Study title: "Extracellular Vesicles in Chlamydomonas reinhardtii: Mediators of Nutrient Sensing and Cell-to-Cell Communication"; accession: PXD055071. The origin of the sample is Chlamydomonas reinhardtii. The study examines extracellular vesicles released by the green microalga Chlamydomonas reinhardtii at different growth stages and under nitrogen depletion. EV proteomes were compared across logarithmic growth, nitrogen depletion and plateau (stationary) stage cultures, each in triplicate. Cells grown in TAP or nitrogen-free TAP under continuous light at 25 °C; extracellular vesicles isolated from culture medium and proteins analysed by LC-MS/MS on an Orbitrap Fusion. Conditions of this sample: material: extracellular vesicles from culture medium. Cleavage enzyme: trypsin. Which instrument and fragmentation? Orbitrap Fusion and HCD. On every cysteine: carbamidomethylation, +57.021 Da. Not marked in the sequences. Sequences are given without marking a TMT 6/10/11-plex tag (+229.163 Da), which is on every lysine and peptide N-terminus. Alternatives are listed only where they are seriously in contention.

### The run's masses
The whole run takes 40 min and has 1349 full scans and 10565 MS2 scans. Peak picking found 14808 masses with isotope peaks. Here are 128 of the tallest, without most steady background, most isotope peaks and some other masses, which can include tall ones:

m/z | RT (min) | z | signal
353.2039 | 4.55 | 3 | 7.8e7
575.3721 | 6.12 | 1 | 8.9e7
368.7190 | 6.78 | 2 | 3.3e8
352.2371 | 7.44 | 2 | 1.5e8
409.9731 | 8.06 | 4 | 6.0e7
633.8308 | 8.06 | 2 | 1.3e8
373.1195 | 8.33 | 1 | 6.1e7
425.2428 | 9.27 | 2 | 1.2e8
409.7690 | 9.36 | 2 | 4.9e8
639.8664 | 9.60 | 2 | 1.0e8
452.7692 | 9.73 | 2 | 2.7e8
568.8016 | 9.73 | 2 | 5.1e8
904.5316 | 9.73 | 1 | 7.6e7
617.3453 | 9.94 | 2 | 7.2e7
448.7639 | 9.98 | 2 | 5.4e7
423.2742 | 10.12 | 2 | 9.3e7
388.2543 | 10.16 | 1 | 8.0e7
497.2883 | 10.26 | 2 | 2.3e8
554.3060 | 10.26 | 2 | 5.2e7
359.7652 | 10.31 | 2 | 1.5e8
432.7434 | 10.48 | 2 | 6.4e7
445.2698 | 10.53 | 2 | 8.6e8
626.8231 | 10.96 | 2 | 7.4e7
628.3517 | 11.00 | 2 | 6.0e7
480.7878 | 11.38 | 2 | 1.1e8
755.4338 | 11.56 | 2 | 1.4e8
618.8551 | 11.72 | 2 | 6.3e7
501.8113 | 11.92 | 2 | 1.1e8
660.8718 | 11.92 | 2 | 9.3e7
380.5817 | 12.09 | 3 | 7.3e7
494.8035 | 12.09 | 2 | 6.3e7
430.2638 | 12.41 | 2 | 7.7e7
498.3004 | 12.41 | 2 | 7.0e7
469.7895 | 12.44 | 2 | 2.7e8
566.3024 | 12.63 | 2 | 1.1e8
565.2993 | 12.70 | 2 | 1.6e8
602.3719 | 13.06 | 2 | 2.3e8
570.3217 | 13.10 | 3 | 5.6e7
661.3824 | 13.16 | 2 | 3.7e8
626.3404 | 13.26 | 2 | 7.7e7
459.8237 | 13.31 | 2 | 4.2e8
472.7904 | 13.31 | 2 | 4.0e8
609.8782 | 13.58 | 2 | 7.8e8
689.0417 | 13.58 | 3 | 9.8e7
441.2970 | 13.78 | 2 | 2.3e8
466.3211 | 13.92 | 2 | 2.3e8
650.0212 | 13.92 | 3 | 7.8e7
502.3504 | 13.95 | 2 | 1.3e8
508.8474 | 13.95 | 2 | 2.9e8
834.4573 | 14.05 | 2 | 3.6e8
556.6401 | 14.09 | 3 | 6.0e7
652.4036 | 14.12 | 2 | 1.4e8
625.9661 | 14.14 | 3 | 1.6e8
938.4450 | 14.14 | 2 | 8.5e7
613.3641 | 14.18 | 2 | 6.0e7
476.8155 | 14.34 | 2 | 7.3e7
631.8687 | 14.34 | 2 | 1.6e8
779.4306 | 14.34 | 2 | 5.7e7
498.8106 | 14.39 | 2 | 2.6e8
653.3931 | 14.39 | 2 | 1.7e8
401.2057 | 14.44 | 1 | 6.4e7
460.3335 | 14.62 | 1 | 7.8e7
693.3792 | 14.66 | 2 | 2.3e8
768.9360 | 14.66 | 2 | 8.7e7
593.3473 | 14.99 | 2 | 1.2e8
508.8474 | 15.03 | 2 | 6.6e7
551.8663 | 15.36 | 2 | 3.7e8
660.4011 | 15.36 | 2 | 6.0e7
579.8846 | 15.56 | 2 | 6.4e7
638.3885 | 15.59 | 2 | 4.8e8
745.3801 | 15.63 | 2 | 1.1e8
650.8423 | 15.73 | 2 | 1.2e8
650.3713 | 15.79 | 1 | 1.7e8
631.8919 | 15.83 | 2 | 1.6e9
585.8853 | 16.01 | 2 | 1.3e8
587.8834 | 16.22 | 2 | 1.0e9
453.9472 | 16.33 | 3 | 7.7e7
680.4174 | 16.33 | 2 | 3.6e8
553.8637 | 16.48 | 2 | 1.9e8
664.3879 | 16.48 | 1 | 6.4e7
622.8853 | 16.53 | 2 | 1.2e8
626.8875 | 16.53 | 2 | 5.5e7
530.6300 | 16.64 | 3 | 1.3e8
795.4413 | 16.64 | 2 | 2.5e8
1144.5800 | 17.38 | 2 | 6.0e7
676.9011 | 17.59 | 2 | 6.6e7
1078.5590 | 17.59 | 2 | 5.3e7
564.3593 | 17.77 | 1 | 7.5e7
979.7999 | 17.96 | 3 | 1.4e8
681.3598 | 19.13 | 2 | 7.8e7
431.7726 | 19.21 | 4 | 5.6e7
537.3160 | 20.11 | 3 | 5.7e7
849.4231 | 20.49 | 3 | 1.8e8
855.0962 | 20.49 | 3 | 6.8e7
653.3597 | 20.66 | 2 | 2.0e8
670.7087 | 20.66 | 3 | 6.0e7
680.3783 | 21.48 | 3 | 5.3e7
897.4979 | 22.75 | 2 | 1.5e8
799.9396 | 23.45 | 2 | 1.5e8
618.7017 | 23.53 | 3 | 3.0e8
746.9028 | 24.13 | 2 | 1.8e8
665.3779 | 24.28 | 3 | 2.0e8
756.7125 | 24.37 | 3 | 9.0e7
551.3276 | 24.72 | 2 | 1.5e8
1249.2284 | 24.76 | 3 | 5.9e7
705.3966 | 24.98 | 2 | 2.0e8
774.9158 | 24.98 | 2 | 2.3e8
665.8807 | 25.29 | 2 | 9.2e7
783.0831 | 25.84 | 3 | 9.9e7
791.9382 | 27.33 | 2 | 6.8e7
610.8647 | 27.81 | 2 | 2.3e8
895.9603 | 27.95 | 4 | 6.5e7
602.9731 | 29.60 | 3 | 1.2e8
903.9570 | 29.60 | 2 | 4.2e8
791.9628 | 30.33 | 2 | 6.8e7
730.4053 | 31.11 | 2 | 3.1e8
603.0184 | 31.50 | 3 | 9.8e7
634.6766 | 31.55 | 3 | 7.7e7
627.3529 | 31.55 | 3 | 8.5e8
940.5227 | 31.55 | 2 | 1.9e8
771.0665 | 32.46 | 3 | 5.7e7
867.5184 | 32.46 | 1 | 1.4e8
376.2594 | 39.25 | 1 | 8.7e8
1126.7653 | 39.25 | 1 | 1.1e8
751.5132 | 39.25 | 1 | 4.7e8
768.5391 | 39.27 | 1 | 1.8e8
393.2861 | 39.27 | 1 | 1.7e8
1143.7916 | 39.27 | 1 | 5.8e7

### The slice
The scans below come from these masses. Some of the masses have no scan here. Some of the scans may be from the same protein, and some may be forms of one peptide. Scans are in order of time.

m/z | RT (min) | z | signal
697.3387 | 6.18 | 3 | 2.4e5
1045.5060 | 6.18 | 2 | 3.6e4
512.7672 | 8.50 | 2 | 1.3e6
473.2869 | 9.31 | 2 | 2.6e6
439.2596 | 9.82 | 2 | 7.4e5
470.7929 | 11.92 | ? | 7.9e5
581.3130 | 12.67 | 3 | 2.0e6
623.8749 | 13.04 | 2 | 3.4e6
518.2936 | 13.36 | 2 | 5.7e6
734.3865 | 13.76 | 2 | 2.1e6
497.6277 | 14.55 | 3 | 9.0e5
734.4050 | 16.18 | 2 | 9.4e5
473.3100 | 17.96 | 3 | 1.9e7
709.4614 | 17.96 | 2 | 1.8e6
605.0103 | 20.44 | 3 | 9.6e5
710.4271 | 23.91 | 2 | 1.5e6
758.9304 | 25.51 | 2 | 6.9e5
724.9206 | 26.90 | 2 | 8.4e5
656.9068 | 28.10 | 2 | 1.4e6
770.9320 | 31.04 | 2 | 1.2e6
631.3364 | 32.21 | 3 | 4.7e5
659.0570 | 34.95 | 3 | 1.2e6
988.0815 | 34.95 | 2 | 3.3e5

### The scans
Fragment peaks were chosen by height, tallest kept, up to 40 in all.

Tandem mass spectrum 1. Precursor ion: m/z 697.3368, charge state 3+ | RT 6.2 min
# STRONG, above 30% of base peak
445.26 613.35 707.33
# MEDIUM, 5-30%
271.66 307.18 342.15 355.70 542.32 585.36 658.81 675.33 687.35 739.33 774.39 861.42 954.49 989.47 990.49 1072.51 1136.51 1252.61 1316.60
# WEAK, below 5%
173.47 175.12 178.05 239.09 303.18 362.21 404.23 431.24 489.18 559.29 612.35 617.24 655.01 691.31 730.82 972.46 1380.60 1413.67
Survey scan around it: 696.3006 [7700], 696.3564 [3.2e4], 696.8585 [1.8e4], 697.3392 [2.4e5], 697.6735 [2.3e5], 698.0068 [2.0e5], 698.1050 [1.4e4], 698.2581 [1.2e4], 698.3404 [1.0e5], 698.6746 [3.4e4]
Ions assigned:
| m/z | ion |
|---|---|
| 175.12 | y1 +R |
| 303.18 | y2 +Q |
| 431.24 | y3 +Q |
| 559.29 | y4 +Q |
| 687.35 | y5 +Q |
| 774.39 | y6 +S |
| 861.42 | y7 +S |
| 989.47 | y8 +Q |
| 1136.51 | y9 +M(ox) |
| 1380.60 | y11 +PM(ox) |
| 739.33 | y12²⁺ +P |
| 445.26 | b2 +SQ |
| 542.32 | b3 +P |
| 613.35 | b4 +A |
| 954.49 | b7 +PPM(ox) |
| 1072.51 | y9-CH4SO |
| 1316.60 | y11-CH4SO |
| 707.33 | y12-CH4SO²⁺ |
| 730.82 | y12-NH3²⁺ |
| 585.36 | a4 |
| 342.15 | internal PPM(ox) |
| 489.18 | internal PPM(ox)M(ox) |
| 617.24 | internal PPM(ox)M(ox)Q |
Peptide call: SQPAPPM(ox)M(ox)QSSQQQQR (0.99)

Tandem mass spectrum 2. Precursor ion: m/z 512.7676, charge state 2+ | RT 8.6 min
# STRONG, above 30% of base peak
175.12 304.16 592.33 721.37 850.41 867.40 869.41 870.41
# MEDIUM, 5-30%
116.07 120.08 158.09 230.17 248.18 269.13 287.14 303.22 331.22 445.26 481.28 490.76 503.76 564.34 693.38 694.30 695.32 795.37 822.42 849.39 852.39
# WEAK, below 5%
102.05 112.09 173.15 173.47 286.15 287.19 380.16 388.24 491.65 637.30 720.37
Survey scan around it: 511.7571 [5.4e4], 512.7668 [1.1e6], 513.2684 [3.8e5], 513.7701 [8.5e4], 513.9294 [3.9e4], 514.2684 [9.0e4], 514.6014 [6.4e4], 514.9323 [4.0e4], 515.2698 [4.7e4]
Ions assigned:
| m/z | ion |
|---|---|
| 175.12 | y1 +R |
| 304.16 | y2 +E |
| 637.30 | y5 +GFE |
| 331.22 | b1 +T |
| 388.24 | b2 +G |
| 445.26 | b3 +G |
| 592.33 | b4 +F |
| 721.37 | b5 +E |
| 850.41 | b6 +E |
| 158.09 | y1-NH3 |
| 286.15 | y2-H2O |
| 287.14 | y2-NH3 |
| 303.22 | a1 |
| 564.34 | a4 |
| 693.38 | a5 |
| 822.42 | a6 |
| 503.76 | p-H2O²⁺ |
| 102.05 | imm(E) |
| 112.09 | imm(R-NH3) |
| 120.08 | imm(F) |
| 230.17 | intact tag |
Peptide call: TGGFEER (0.98)

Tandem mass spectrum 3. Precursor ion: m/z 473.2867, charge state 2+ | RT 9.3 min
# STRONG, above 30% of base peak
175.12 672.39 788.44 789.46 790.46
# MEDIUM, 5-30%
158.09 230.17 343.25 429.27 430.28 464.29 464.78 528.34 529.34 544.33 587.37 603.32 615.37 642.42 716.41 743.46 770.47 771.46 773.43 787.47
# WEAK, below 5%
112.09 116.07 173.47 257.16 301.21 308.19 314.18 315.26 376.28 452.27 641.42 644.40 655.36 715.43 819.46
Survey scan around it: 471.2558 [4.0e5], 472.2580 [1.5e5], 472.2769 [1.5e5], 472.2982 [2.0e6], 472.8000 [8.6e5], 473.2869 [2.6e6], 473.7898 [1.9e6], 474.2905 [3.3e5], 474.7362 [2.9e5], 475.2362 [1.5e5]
Ions assigned:
| m/z | ion |
|---|---|
| 175.12 | y1 +R |
| 603.32 | y6 |
| 343.25 | b1 +L |
| 544.33 | b3 +SN |
| 615.37 | b4 +A |
| 672.39 | b5 +G |
| 771.46 | b6 +V |
| 158.09 | y1-NH3 |
| 257.16 | y2-NH3 |
| 314.18 | y3-NH3 |
| 655.36 | b5-NH3 |
| 315.26 | a1 |
| 644.40 | a5 |
| 743.46 | a6 |
| 464.29 | p-H2O²⁺ |
| 464.78 | p-NH3²⁺ |
| 112.09 | imm(R-NH3) |
| 230.17 | intact tag |
Peptide call: LSNAGVR (0.90)

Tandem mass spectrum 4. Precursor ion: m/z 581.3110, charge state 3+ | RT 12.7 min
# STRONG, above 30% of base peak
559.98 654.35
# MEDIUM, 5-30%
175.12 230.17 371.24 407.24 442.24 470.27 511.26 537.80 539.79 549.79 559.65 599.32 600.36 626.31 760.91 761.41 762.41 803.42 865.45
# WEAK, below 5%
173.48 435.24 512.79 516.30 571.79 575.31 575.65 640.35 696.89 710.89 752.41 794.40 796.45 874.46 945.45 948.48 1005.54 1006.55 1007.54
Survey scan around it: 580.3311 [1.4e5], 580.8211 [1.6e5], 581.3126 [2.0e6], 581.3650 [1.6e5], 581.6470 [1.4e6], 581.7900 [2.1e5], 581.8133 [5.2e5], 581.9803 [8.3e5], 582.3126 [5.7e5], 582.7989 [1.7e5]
Ions assigned:
| m/z | ion |
|---|---|
| 175.12 | y1 +R |
| 435.24 | y3 +LM(ox) |
| 571.79 | y10²⁺ |
| 600.36 | b3 +IQE |
| 407.24 | b5²⁺ +GR |
| 512.79 | b7²⁺ +PN |
| 654.35 | b10²⁺ +PAD |
| 710.89 | b11²⁺ +L |
| 371.24 | y3-CH4SO |
| 865.45 | y8-CH4SO |
| 539.79 | y10-CH4SO²⁺ |
| 640.35 | b4-NH3 |
| 796.45 | b5-NH3 |
| 559.98 | p-CH4SO³⁺ |
| 575.31 | p-H2O³⁺ |
| 230.17 | intact tag |
| 575.65 | p-H2O³⁺ 13C |
Peptide call: IQEGRPNPADLM(ox)R (0.98)

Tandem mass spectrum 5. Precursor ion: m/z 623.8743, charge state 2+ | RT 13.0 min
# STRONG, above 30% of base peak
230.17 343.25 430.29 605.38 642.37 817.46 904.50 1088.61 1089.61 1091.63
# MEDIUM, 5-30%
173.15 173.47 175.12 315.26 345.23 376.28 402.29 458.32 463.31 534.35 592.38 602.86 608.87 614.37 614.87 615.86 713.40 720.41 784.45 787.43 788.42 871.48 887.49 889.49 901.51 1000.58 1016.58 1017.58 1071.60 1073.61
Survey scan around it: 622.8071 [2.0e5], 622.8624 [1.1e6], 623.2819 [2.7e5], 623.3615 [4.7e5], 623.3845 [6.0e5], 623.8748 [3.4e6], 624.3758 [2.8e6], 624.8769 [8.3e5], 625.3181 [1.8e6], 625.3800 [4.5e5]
Ions assigned:
| m/z | ion |
|---|---|
| 376.28 | y1 +K |
| 463.31 | y2 +S |
| 534.35 | y3 +A |
| 605.38 | y4 +A |
| 720.41 | y5 +D |
| 817.46 | y6 +P |
| 904.50 | y7 +S |
| 343.25 | b1 +L |
| 430.29 | b2 +S |
| 642.37 | b4 +PD |
| 713.40 | b5 +A |
| 784.45 | b6 +A |
| 871.48 | b7 +S |
| 315.26 | a1 |
| 402.29 | a2 |
| 614.37 | a4 |
| 614.87 | p-H2O²⁺ |
| 230.17 | intact tag |
Peptide call: LSPDAASK (0.99)

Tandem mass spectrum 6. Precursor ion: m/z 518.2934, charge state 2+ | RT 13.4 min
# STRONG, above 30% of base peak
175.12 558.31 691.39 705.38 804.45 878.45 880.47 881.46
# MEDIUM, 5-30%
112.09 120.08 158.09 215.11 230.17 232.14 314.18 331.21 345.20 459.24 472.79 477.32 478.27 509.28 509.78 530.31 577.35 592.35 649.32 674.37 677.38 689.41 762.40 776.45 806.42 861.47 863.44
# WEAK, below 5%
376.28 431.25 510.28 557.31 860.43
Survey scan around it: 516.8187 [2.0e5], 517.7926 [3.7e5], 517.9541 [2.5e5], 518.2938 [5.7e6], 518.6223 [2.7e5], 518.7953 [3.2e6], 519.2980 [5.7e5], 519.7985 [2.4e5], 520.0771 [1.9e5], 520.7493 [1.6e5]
Ions assigned:
| m/z | ion |
|---|---|
| 175.12 | y1 +R |
| 232.14 | y2 +G |
| 331.21 | y3 +V |
| 478.27 | y4 +F |
| 577.35 | y5 +V |
| 691.39 | y6 +N |
| 345.20 | b1 +D |
| 459.24 | b2 +N |
| 558.31 | b3 +V |
| 705.38 | b4 +F |
| 804.45 | b5 +V |
| 861.47 | b6 +G |
| 158.09 | y1-NH3 |
| 215.11 | y2-NH3 |
| 314.18 | y3-NH3 |
| 674.37 | y6-NH3 |
| 431.25 | a2 |
| 530.31 | a3 |
| 677.38 | a4 |
| 776.45 | a5 |
| 509.28 | p-H2O²⁺ |
| 509.78 | p-NH3²⁺ |
| 112.09 | imm(R-NH3) |
| 120.08 | imm(F) |
| 230.17 | intact tag |
Peptide call: DNVFVGR (0.99)

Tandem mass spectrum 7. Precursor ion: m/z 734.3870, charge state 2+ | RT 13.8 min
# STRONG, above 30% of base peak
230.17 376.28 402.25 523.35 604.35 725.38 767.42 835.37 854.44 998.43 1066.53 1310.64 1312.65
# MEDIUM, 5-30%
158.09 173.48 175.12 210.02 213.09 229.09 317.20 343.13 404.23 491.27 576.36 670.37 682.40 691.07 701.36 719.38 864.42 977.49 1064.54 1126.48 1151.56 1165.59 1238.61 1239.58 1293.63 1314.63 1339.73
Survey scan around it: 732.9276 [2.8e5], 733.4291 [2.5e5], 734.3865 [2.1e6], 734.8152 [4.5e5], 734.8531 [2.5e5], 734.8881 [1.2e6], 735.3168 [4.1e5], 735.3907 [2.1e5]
Ions assigned:
| m/z | ion |
|---|---|
| 175.12 | y1 +R |
| 402.25 | y4 +VAG |
| 701.36 | y7 +SPD |
| 864.42 | y8 +Y |
| 977.49 | y9 +I |
| 1064.54 | y10 +S |
| 1151.56 | y11 +S |
| 317.20 | b1 +S |
| 404.23 | b2 +S |
| 491.27 | b3 +S |
| 604.35 | b4 +I |
| 767.42 | b5 +Y |
| 854.44 | b6 +S |
| 1066.53 | b8 +PD |
| 1165.59 | b9 +V |
| 158.09 | y1-NH3 |
| 576.36 | a4 |
| 725.38 | p-H2O²⁺ |
| 213.09 | internal PD |
| 230.17 | intact tag |
Peptide call: SSSIYSPDVAGR (0.99)

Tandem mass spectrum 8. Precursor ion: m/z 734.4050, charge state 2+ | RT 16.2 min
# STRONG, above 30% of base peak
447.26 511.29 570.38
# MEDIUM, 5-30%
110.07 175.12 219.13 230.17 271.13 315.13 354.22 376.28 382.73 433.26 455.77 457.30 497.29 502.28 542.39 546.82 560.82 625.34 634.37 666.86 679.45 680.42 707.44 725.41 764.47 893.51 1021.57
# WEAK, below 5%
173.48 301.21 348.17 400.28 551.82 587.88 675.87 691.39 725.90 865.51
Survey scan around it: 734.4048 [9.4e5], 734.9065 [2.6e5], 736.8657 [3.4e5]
Ions assigned:
| m/z | ion |
|---|---|
| 219.13 | y2 +TV |
| 301.21 | b1 +A |
| 400.28 | b2 +V |
| 457.30 | b3 +G |
| 570.38 | b4 +I |
| 707.44 | b5 +H |
| 764.47 | b6 +G |
| 382.73 | b6²⁺ |
| 893.51 | b7 +E |
| 447.26 | b7²⁺ |
| 1021.57 | b8 +Q |
| 511.29 | b8²⁺ |
| 560.82 | b9²⁺ +V |
| 625.34 | b10²⁺ +E |
| 675.87 | b11²⁺ +T |
| 502.28 | b8-H2O²⁺ |
| 551.82 | b9-H2O²⁺ |
| 666.86 | b11-H2O²⁺ |
| 542.39 | a4 |
| 679.45 | a5 |
| 865.51 | a7 |
| 725.90 | p-NH3²⁺ |
| 315.13 | internal GEQ |
| 110.07 | imm(H) |
| 230.17 | intact tag |
Peptide call: AVGIHGEQVETV (0.99)

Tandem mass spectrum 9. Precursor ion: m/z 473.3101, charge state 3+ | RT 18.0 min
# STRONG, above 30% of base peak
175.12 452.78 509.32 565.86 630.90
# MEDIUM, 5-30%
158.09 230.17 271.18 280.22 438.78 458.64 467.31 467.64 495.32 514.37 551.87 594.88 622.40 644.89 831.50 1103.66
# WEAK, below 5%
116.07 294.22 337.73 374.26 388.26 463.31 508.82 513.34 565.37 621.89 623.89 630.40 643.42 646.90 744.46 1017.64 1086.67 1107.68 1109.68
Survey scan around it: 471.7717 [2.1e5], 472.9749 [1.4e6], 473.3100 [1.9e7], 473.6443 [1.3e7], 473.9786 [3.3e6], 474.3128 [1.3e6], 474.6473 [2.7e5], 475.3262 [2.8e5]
Ions assigned:
| m/z | ion |
|---|---|
| 175.12 | y1 +R |
| 514.37 | y4 +LLI |
| 643.42 | y5 +E |
| 744.46 | y6 +T |
| 831.50 | y7 +S |
| 294.22 | b1²⁺ +K |
| 337.73 | b2²⁺ +S |
| 388.26 | b3²⁺ +T |
| 452.78 | b4²⁺ +E |
| 1017.64 | b5 +L |
| 509.32 | b5²⁺ |
| 565.86 | b6²⁺ +L |
| 622.40 | b7²⁺ +I |
| 158.09 | y1-NH3 |
| 271.18 | y2-NH3 |
| 467.31 | p-H2O³⁺ |
| 230.17 | intact tag |
| 467.64 | p-H2O³⁺ 13C |
Peptide call: KSTELLIR (0.99)

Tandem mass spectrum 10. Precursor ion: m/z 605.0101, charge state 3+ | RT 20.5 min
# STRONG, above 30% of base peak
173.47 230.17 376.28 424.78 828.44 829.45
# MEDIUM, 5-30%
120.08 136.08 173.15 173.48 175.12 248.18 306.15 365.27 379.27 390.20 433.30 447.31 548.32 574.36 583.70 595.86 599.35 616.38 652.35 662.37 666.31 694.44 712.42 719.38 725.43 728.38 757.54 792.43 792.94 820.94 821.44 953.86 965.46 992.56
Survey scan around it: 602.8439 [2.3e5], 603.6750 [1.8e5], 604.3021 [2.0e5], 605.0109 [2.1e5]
Ions assigned:
| m/z | ion |
|---|---|
| 376.28 | y1 +K |
| 424.78 | y3²⁺ +KD |
| 574.36 | y6²⁺ +ALD |
| 712.42 | y8²⁺ +FE |
| 390.20 | b1 +C |
| 666.31 | b3 +FE |
| 965.46 | b6 +ALD |
| 719.38 | b8²⁺ +KD |
| 120.08 | imm(F) |
| 230.17 | intact tag |
Peptide call: CFEALDKDK (0.35)

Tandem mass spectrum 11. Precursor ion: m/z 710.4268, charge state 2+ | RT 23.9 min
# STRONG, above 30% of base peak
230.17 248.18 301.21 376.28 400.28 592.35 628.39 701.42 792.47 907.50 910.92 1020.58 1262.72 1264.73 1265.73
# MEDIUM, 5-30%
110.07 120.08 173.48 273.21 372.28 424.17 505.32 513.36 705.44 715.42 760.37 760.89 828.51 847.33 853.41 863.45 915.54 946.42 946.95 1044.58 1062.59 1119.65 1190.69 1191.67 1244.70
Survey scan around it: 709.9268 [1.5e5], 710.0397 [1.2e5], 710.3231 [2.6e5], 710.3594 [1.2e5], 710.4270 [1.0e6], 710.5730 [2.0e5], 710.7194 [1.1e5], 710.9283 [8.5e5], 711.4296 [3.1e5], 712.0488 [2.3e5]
Ions assigned:
| m/z | ion |
|---|---|
| 376.28 | y1 +K |
| 505.32 | y2 +E |
| 592.35 | y3 +S |
| 705.44 | y4 +L |
| 792.47 | y5 +S |
| 907.50 | y6 +D |
| 1020.58 | y7 +L |
| 1119.65 | y8 +V |
| 301.21 | b1 +A |
| 400.28 | b2 +V |
| 513.36 | b3 +L |
| 628.39 | b4 +D |
| 715.42 | b5 +S |
| 828.51 | b6 +L |
| 915.54 | b7 +S |
| 1044.58 | b8 +E |
| 273.21 | a1 |
| 372.28 | a2 |
| 701.42 | p-H2O²⁺ |
| 230.17 | intact tag |
Peptide call: AVLDSLSEK (0.99)

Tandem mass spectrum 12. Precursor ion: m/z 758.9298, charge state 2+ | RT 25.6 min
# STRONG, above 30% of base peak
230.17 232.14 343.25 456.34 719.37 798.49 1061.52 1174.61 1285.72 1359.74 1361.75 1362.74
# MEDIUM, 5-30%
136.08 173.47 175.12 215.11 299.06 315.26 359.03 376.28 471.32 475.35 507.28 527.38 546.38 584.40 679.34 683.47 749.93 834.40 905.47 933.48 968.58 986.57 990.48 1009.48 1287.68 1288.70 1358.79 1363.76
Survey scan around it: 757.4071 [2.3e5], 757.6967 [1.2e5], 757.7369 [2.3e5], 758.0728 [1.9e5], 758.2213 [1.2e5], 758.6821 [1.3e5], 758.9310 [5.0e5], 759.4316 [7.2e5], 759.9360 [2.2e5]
Ions assigned:
| m/z | ion |
|---|---|
| 175.12 | y1 +R |
| 232.14 | y2 +G |
| 719.37 | y7 |
| 834.40 | y8 +D |
| 990.48 | y10 +GV |
| 1061.52 | y11 +A |
| 1174.61 | y12 +L |
| 343.25 | b1 +I |
| 456.34 | b2 +L |
| 527.38 | b3 +A |
| 584.40 | b4 +G |
| 683.47 | b5 +V |
| 798.49 | b6 +D |
| 986.57 | b8 +TS |
| 1285.72 | b11 +LAD |
| 215.11 | y2-NH3 |
| 315.26 | a1 |
| 749.93 | p-H2O²⁺ |
| 230.17 | intact tag |
Peptide call: ILAGVDTSLADGR (0.99)

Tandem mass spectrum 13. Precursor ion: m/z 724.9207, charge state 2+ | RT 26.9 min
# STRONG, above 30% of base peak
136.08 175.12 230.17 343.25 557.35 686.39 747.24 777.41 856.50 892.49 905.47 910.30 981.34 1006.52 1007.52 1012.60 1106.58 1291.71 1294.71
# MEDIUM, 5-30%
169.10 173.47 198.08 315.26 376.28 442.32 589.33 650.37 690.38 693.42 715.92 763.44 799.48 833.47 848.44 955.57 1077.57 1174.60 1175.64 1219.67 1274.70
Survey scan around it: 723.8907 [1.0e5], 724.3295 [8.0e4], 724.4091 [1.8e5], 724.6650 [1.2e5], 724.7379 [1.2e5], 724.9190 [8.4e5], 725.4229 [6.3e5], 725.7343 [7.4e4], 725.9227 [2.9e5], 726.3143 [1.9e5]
Ions assigned:
| m/z | ion |
|---|---|
| 175.12 | y1 +R |
| 650.37 | y6 |
| 763.44 | y7 +I |
| 892.49 | y8 +E |
| 1007.52 | y9 +D |
| 1106.58 | y10 +V |
| 343.25 | b1 +L |
| 442.32 | b2 +V |
| 557.35 | b3 +D |
| 686.39 | b4 +E |
| 799.48 | b5 +I |
| 856.50 | b6 +G |
| 955.57 | b7 +V |
| 1012.60 | b8 +G |
| 1175.64 | b9 +Y |
| 315.26 | a1 |
| 715.92 | p-H2O²⁺ |
| 136.08 | imm(Y) |
| 230.17 | intact tag |
Peptide call: LVDEIGVGYVR (0.99)

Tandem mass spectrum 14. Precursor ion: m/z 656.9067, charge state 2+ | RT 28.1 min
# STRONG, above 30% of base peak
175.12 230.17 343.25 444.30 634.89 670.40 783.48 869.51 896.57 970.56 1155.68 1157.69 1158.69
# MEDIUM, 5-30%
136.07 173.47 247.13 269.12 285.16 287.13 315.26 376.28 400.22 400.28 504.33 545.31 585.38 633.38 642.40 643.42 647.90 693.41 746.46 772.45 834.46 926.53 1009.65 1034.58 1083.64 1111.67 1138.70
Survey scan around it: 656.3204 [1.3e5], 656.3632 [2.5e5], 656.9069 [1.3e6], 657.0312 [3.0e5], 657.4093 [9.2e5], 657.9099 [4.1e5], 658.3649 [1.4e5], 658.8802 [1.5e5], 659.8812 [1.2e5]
Ions assigned:
| m/z | ion |
|---|---|
| 175.12 | y1 +R |
| 643.42 | y5 |
| 772.45 | y6 +E |
| 869.51 | y7 +P |
| 970.56 | y8 +T |
| 343.25 | b1 +I |
| 444.30 | b2 +T |
| 670.40 | b4 +PE |
| 783.48 | b5 +L |
| 896.57 | b6 +I |
| 1009.65 | b7 +I |
| 1138.70 | b8 +E |
| 287.13 | y2-NH3 |
| 400.22 | y3-NH3 |
| 315.26 | a1 |
| 642.40 | a4 |
| 647.90 | p-H2O²⁺ |
| 230.17 | intact tag |
Peptide call: ITPELIIER (0.99)

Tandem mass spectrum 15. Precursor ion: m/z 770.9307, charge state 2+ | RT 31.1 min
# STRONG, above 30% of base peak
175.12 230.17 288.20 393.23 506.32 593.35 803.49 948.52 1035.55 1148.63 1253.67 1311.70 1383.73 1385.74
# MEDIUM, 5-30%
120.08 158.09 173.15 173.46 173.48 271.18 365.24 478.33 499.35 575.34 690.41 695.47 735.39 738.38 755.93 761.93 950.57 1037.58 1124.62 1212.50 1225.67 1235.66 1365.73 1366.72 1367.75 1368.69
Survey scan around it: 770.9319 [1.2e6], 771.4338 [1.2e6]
Ions assigned:
| m/z | ion |
|---|---|
| 175.12 | y1 +R |
| 288.20 | y2 +L |
| 738.38 | y6 |
| 948.52 | y8 +PI |
| 1035.55 | y9 +S |
| 1148.63 | y10 +L |
| 393.23 | b1 +Y |
| 506.32 | b2 +L |
| 593.35 | b3 +S |
| 690.41 | b4 +P |
| 803.49 | b5 +I |
| 1037.58 | b7 +FS |
| 1124.62 | b8 +S |
| 1253.67 | b9 +E |
| 158.09 | y1-NH3 |
| 271.18 | y2-NH3 |
| 575.34 | b3-H2O |
| 1235.66 | b9-H2O |
| 365.24 | a1 |
| 478.33 | a2 |
| 1225.67 | a9 |
| 761.93 | p-H2O²⁺ |
| 120.08 | imm(F) |
| 230.17 | intact tag |
Peptide call: YLSPIFSSELR (0.99)

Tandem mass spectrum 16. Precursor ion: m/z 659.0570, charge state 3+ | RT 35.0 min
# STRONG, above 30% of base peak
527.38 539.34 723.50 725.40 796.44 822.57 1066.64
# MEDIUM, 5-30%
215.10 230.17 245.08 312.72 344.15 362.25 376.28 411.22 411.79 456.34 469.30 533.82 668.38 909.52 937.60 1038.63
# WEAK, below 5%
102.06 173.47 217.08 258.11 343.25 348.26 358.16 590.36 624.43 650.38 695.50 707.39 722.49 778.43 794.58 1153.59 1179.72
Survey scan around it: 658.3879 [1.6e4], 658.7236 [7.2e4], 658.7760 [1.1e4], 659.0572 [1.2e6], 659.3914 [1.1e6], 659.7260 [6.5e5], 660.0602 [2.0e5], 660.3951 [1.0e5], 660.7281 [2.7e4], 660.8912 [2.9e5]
Ions assigned:
| m/z | ion |
|---|---|
| 376.28 | y1 +K |
| 539.34 | y2 +Y |
| 668.38 | y3 +E |
| 725.40 | y4 +G |
| 796.44 | y5 +A |
| 909.52 | y6 +I |
| 1153.59 | y8 +DE |
| 343.25 | b1 +I |
| 456.34 | b2 +I |
| 527.38 | b3 +A |
| 624.43 | b4 +P |
| 723.50 | b5 +V |
| 822.57 | b6 +V |
| 937.60 | b7 +D |
| 1066.64 | b8 +E |
| 1179.72 | b9 +I |
| 650.38 | y3-H2O |
| 707.39 | y4-H2O |
| 778.43 | y5-H2O |
| 695.50 | a5 |
| 794.58 | a6 |
| 215.10 | internal VD |
| 217.08 | internal DE-CO |
| 245.08 | internal DE |
| 258.11 | internal AGE |
| 344.15 | internal VDE |
| 358.16 | internal DEI |
| 411.22 | internal PVVD |
| 102.06 | imm(E) |
| 230.17 | intact tag |
Peptide call: IIAPVVDEIAGEYK (0.99)

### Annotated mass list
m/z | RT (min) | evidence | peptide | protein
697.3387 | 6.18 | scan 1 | SQPAPPM(ox)M(ox)QSSQQQQR | Uncharacterized protein (A0A2K3DII5)
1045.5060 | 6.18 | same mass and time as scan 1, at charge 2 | SQPAPPM(ox)M(ox)QSSQQQQR | Uncharacterized protein (A0A2K3DII5)
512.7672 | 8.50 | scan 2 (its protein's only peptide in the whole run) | TGGFEER | PACRG (rests on one peptide)
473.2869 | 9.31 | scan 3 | LSNAGVR | Uncharacterized protein (A0A2K3DII5)
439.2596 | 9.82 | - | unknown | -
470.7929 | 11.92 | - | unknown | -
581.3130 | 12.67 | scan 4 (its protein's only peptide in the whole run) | IQEGRPNPADLM(ox)R | Carbamoyl phosphate synthase arginine-specific large chain, chloroplastic (A0A2K3DGA4) (rests on one peptide)
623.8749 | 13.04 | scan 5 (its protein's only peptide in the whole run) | LSPDAASK | Uncharacterized protein (A0A2K3CVL2) (rests on one peptide)
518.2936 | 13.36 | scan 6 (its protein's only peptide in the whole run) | DNVFVGR | aspartate-semialdehyde dehydrogenase (A8J173) (rests on one peptide)
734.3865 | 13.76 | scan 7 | SSSIYSPDVAGR | C-type lectin domain-containing protein (A0A2K3DRP3)
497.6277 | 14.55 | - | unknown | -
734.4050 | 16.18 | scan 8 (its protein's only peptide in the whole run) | AVGIHGEQVETV | Peptidase S9 prolyl oligopeptidase catalytic domain-containing protein (A0A2K3CSJ3) (rests on one peptide)
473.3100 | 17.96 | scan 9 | KSTELLIR | ch3-IV (or a close relative)
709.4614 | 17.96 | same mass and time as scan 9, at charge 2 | KSTELLIR | ch3-IV (or a close relative)
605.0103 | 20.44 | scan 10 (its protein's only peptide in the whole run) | CFEALDKDK (only a guess) | EF-hand domain-containing protein (A0A2K3CSU1), if the peptide is right (rests on one peptide)
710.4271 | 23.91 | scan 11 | AVLDSLSEK | DNA endonuclease I-CreI (P05725)
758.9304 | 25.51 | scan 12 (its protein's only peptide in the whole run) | ILAGVDTSLADGR | ABC transporter domain-containing protein (A8JCJ9) (rests on one peptide)
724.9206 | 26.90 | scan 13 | LVDEIGVGYVR | DNA endonuclease I-CreI (P05725)
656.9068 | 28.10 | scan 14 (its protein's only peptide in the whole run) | ITPELIIER | Pyruvate kinase (A0A2K3DV78) (rests on one peptide)
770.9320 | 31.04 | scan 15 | YLSPIFSSELR | C-type lectin domain-containing protein (A0A2K3DRP3)
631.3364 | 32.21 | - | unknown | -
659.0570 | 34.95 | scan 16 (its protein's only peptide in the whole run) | IIAPVVDEIAGEYK | TRXM (rests on one peptide)
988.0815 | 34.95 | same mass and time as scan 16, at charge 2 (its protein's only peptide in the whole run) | IIAPVVDEIAGEYK | TRXM (rests on one peptide)

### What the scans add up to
- Scans 1 and 3: 2 peptides of Uncharacterized protein (CHLRE_07g313900v5, A0A2K3DII5). These scans cover residues 511-526 and 896-902 of its 1040 residues.
- Scans 7 and 15: 2 peptides of C-type lectin domain-containing protein (CHLRE_06g309951v5, A0A2K3DRP3). These scans cover residues 5802-5813 and 5873-5883 of its 7988 residues.
- Scans 11 and 13: 2 peptides of DNA endonuclease I-CreI (P05725). These scans cover residues 58-68 and 150-158 of its 163 residues.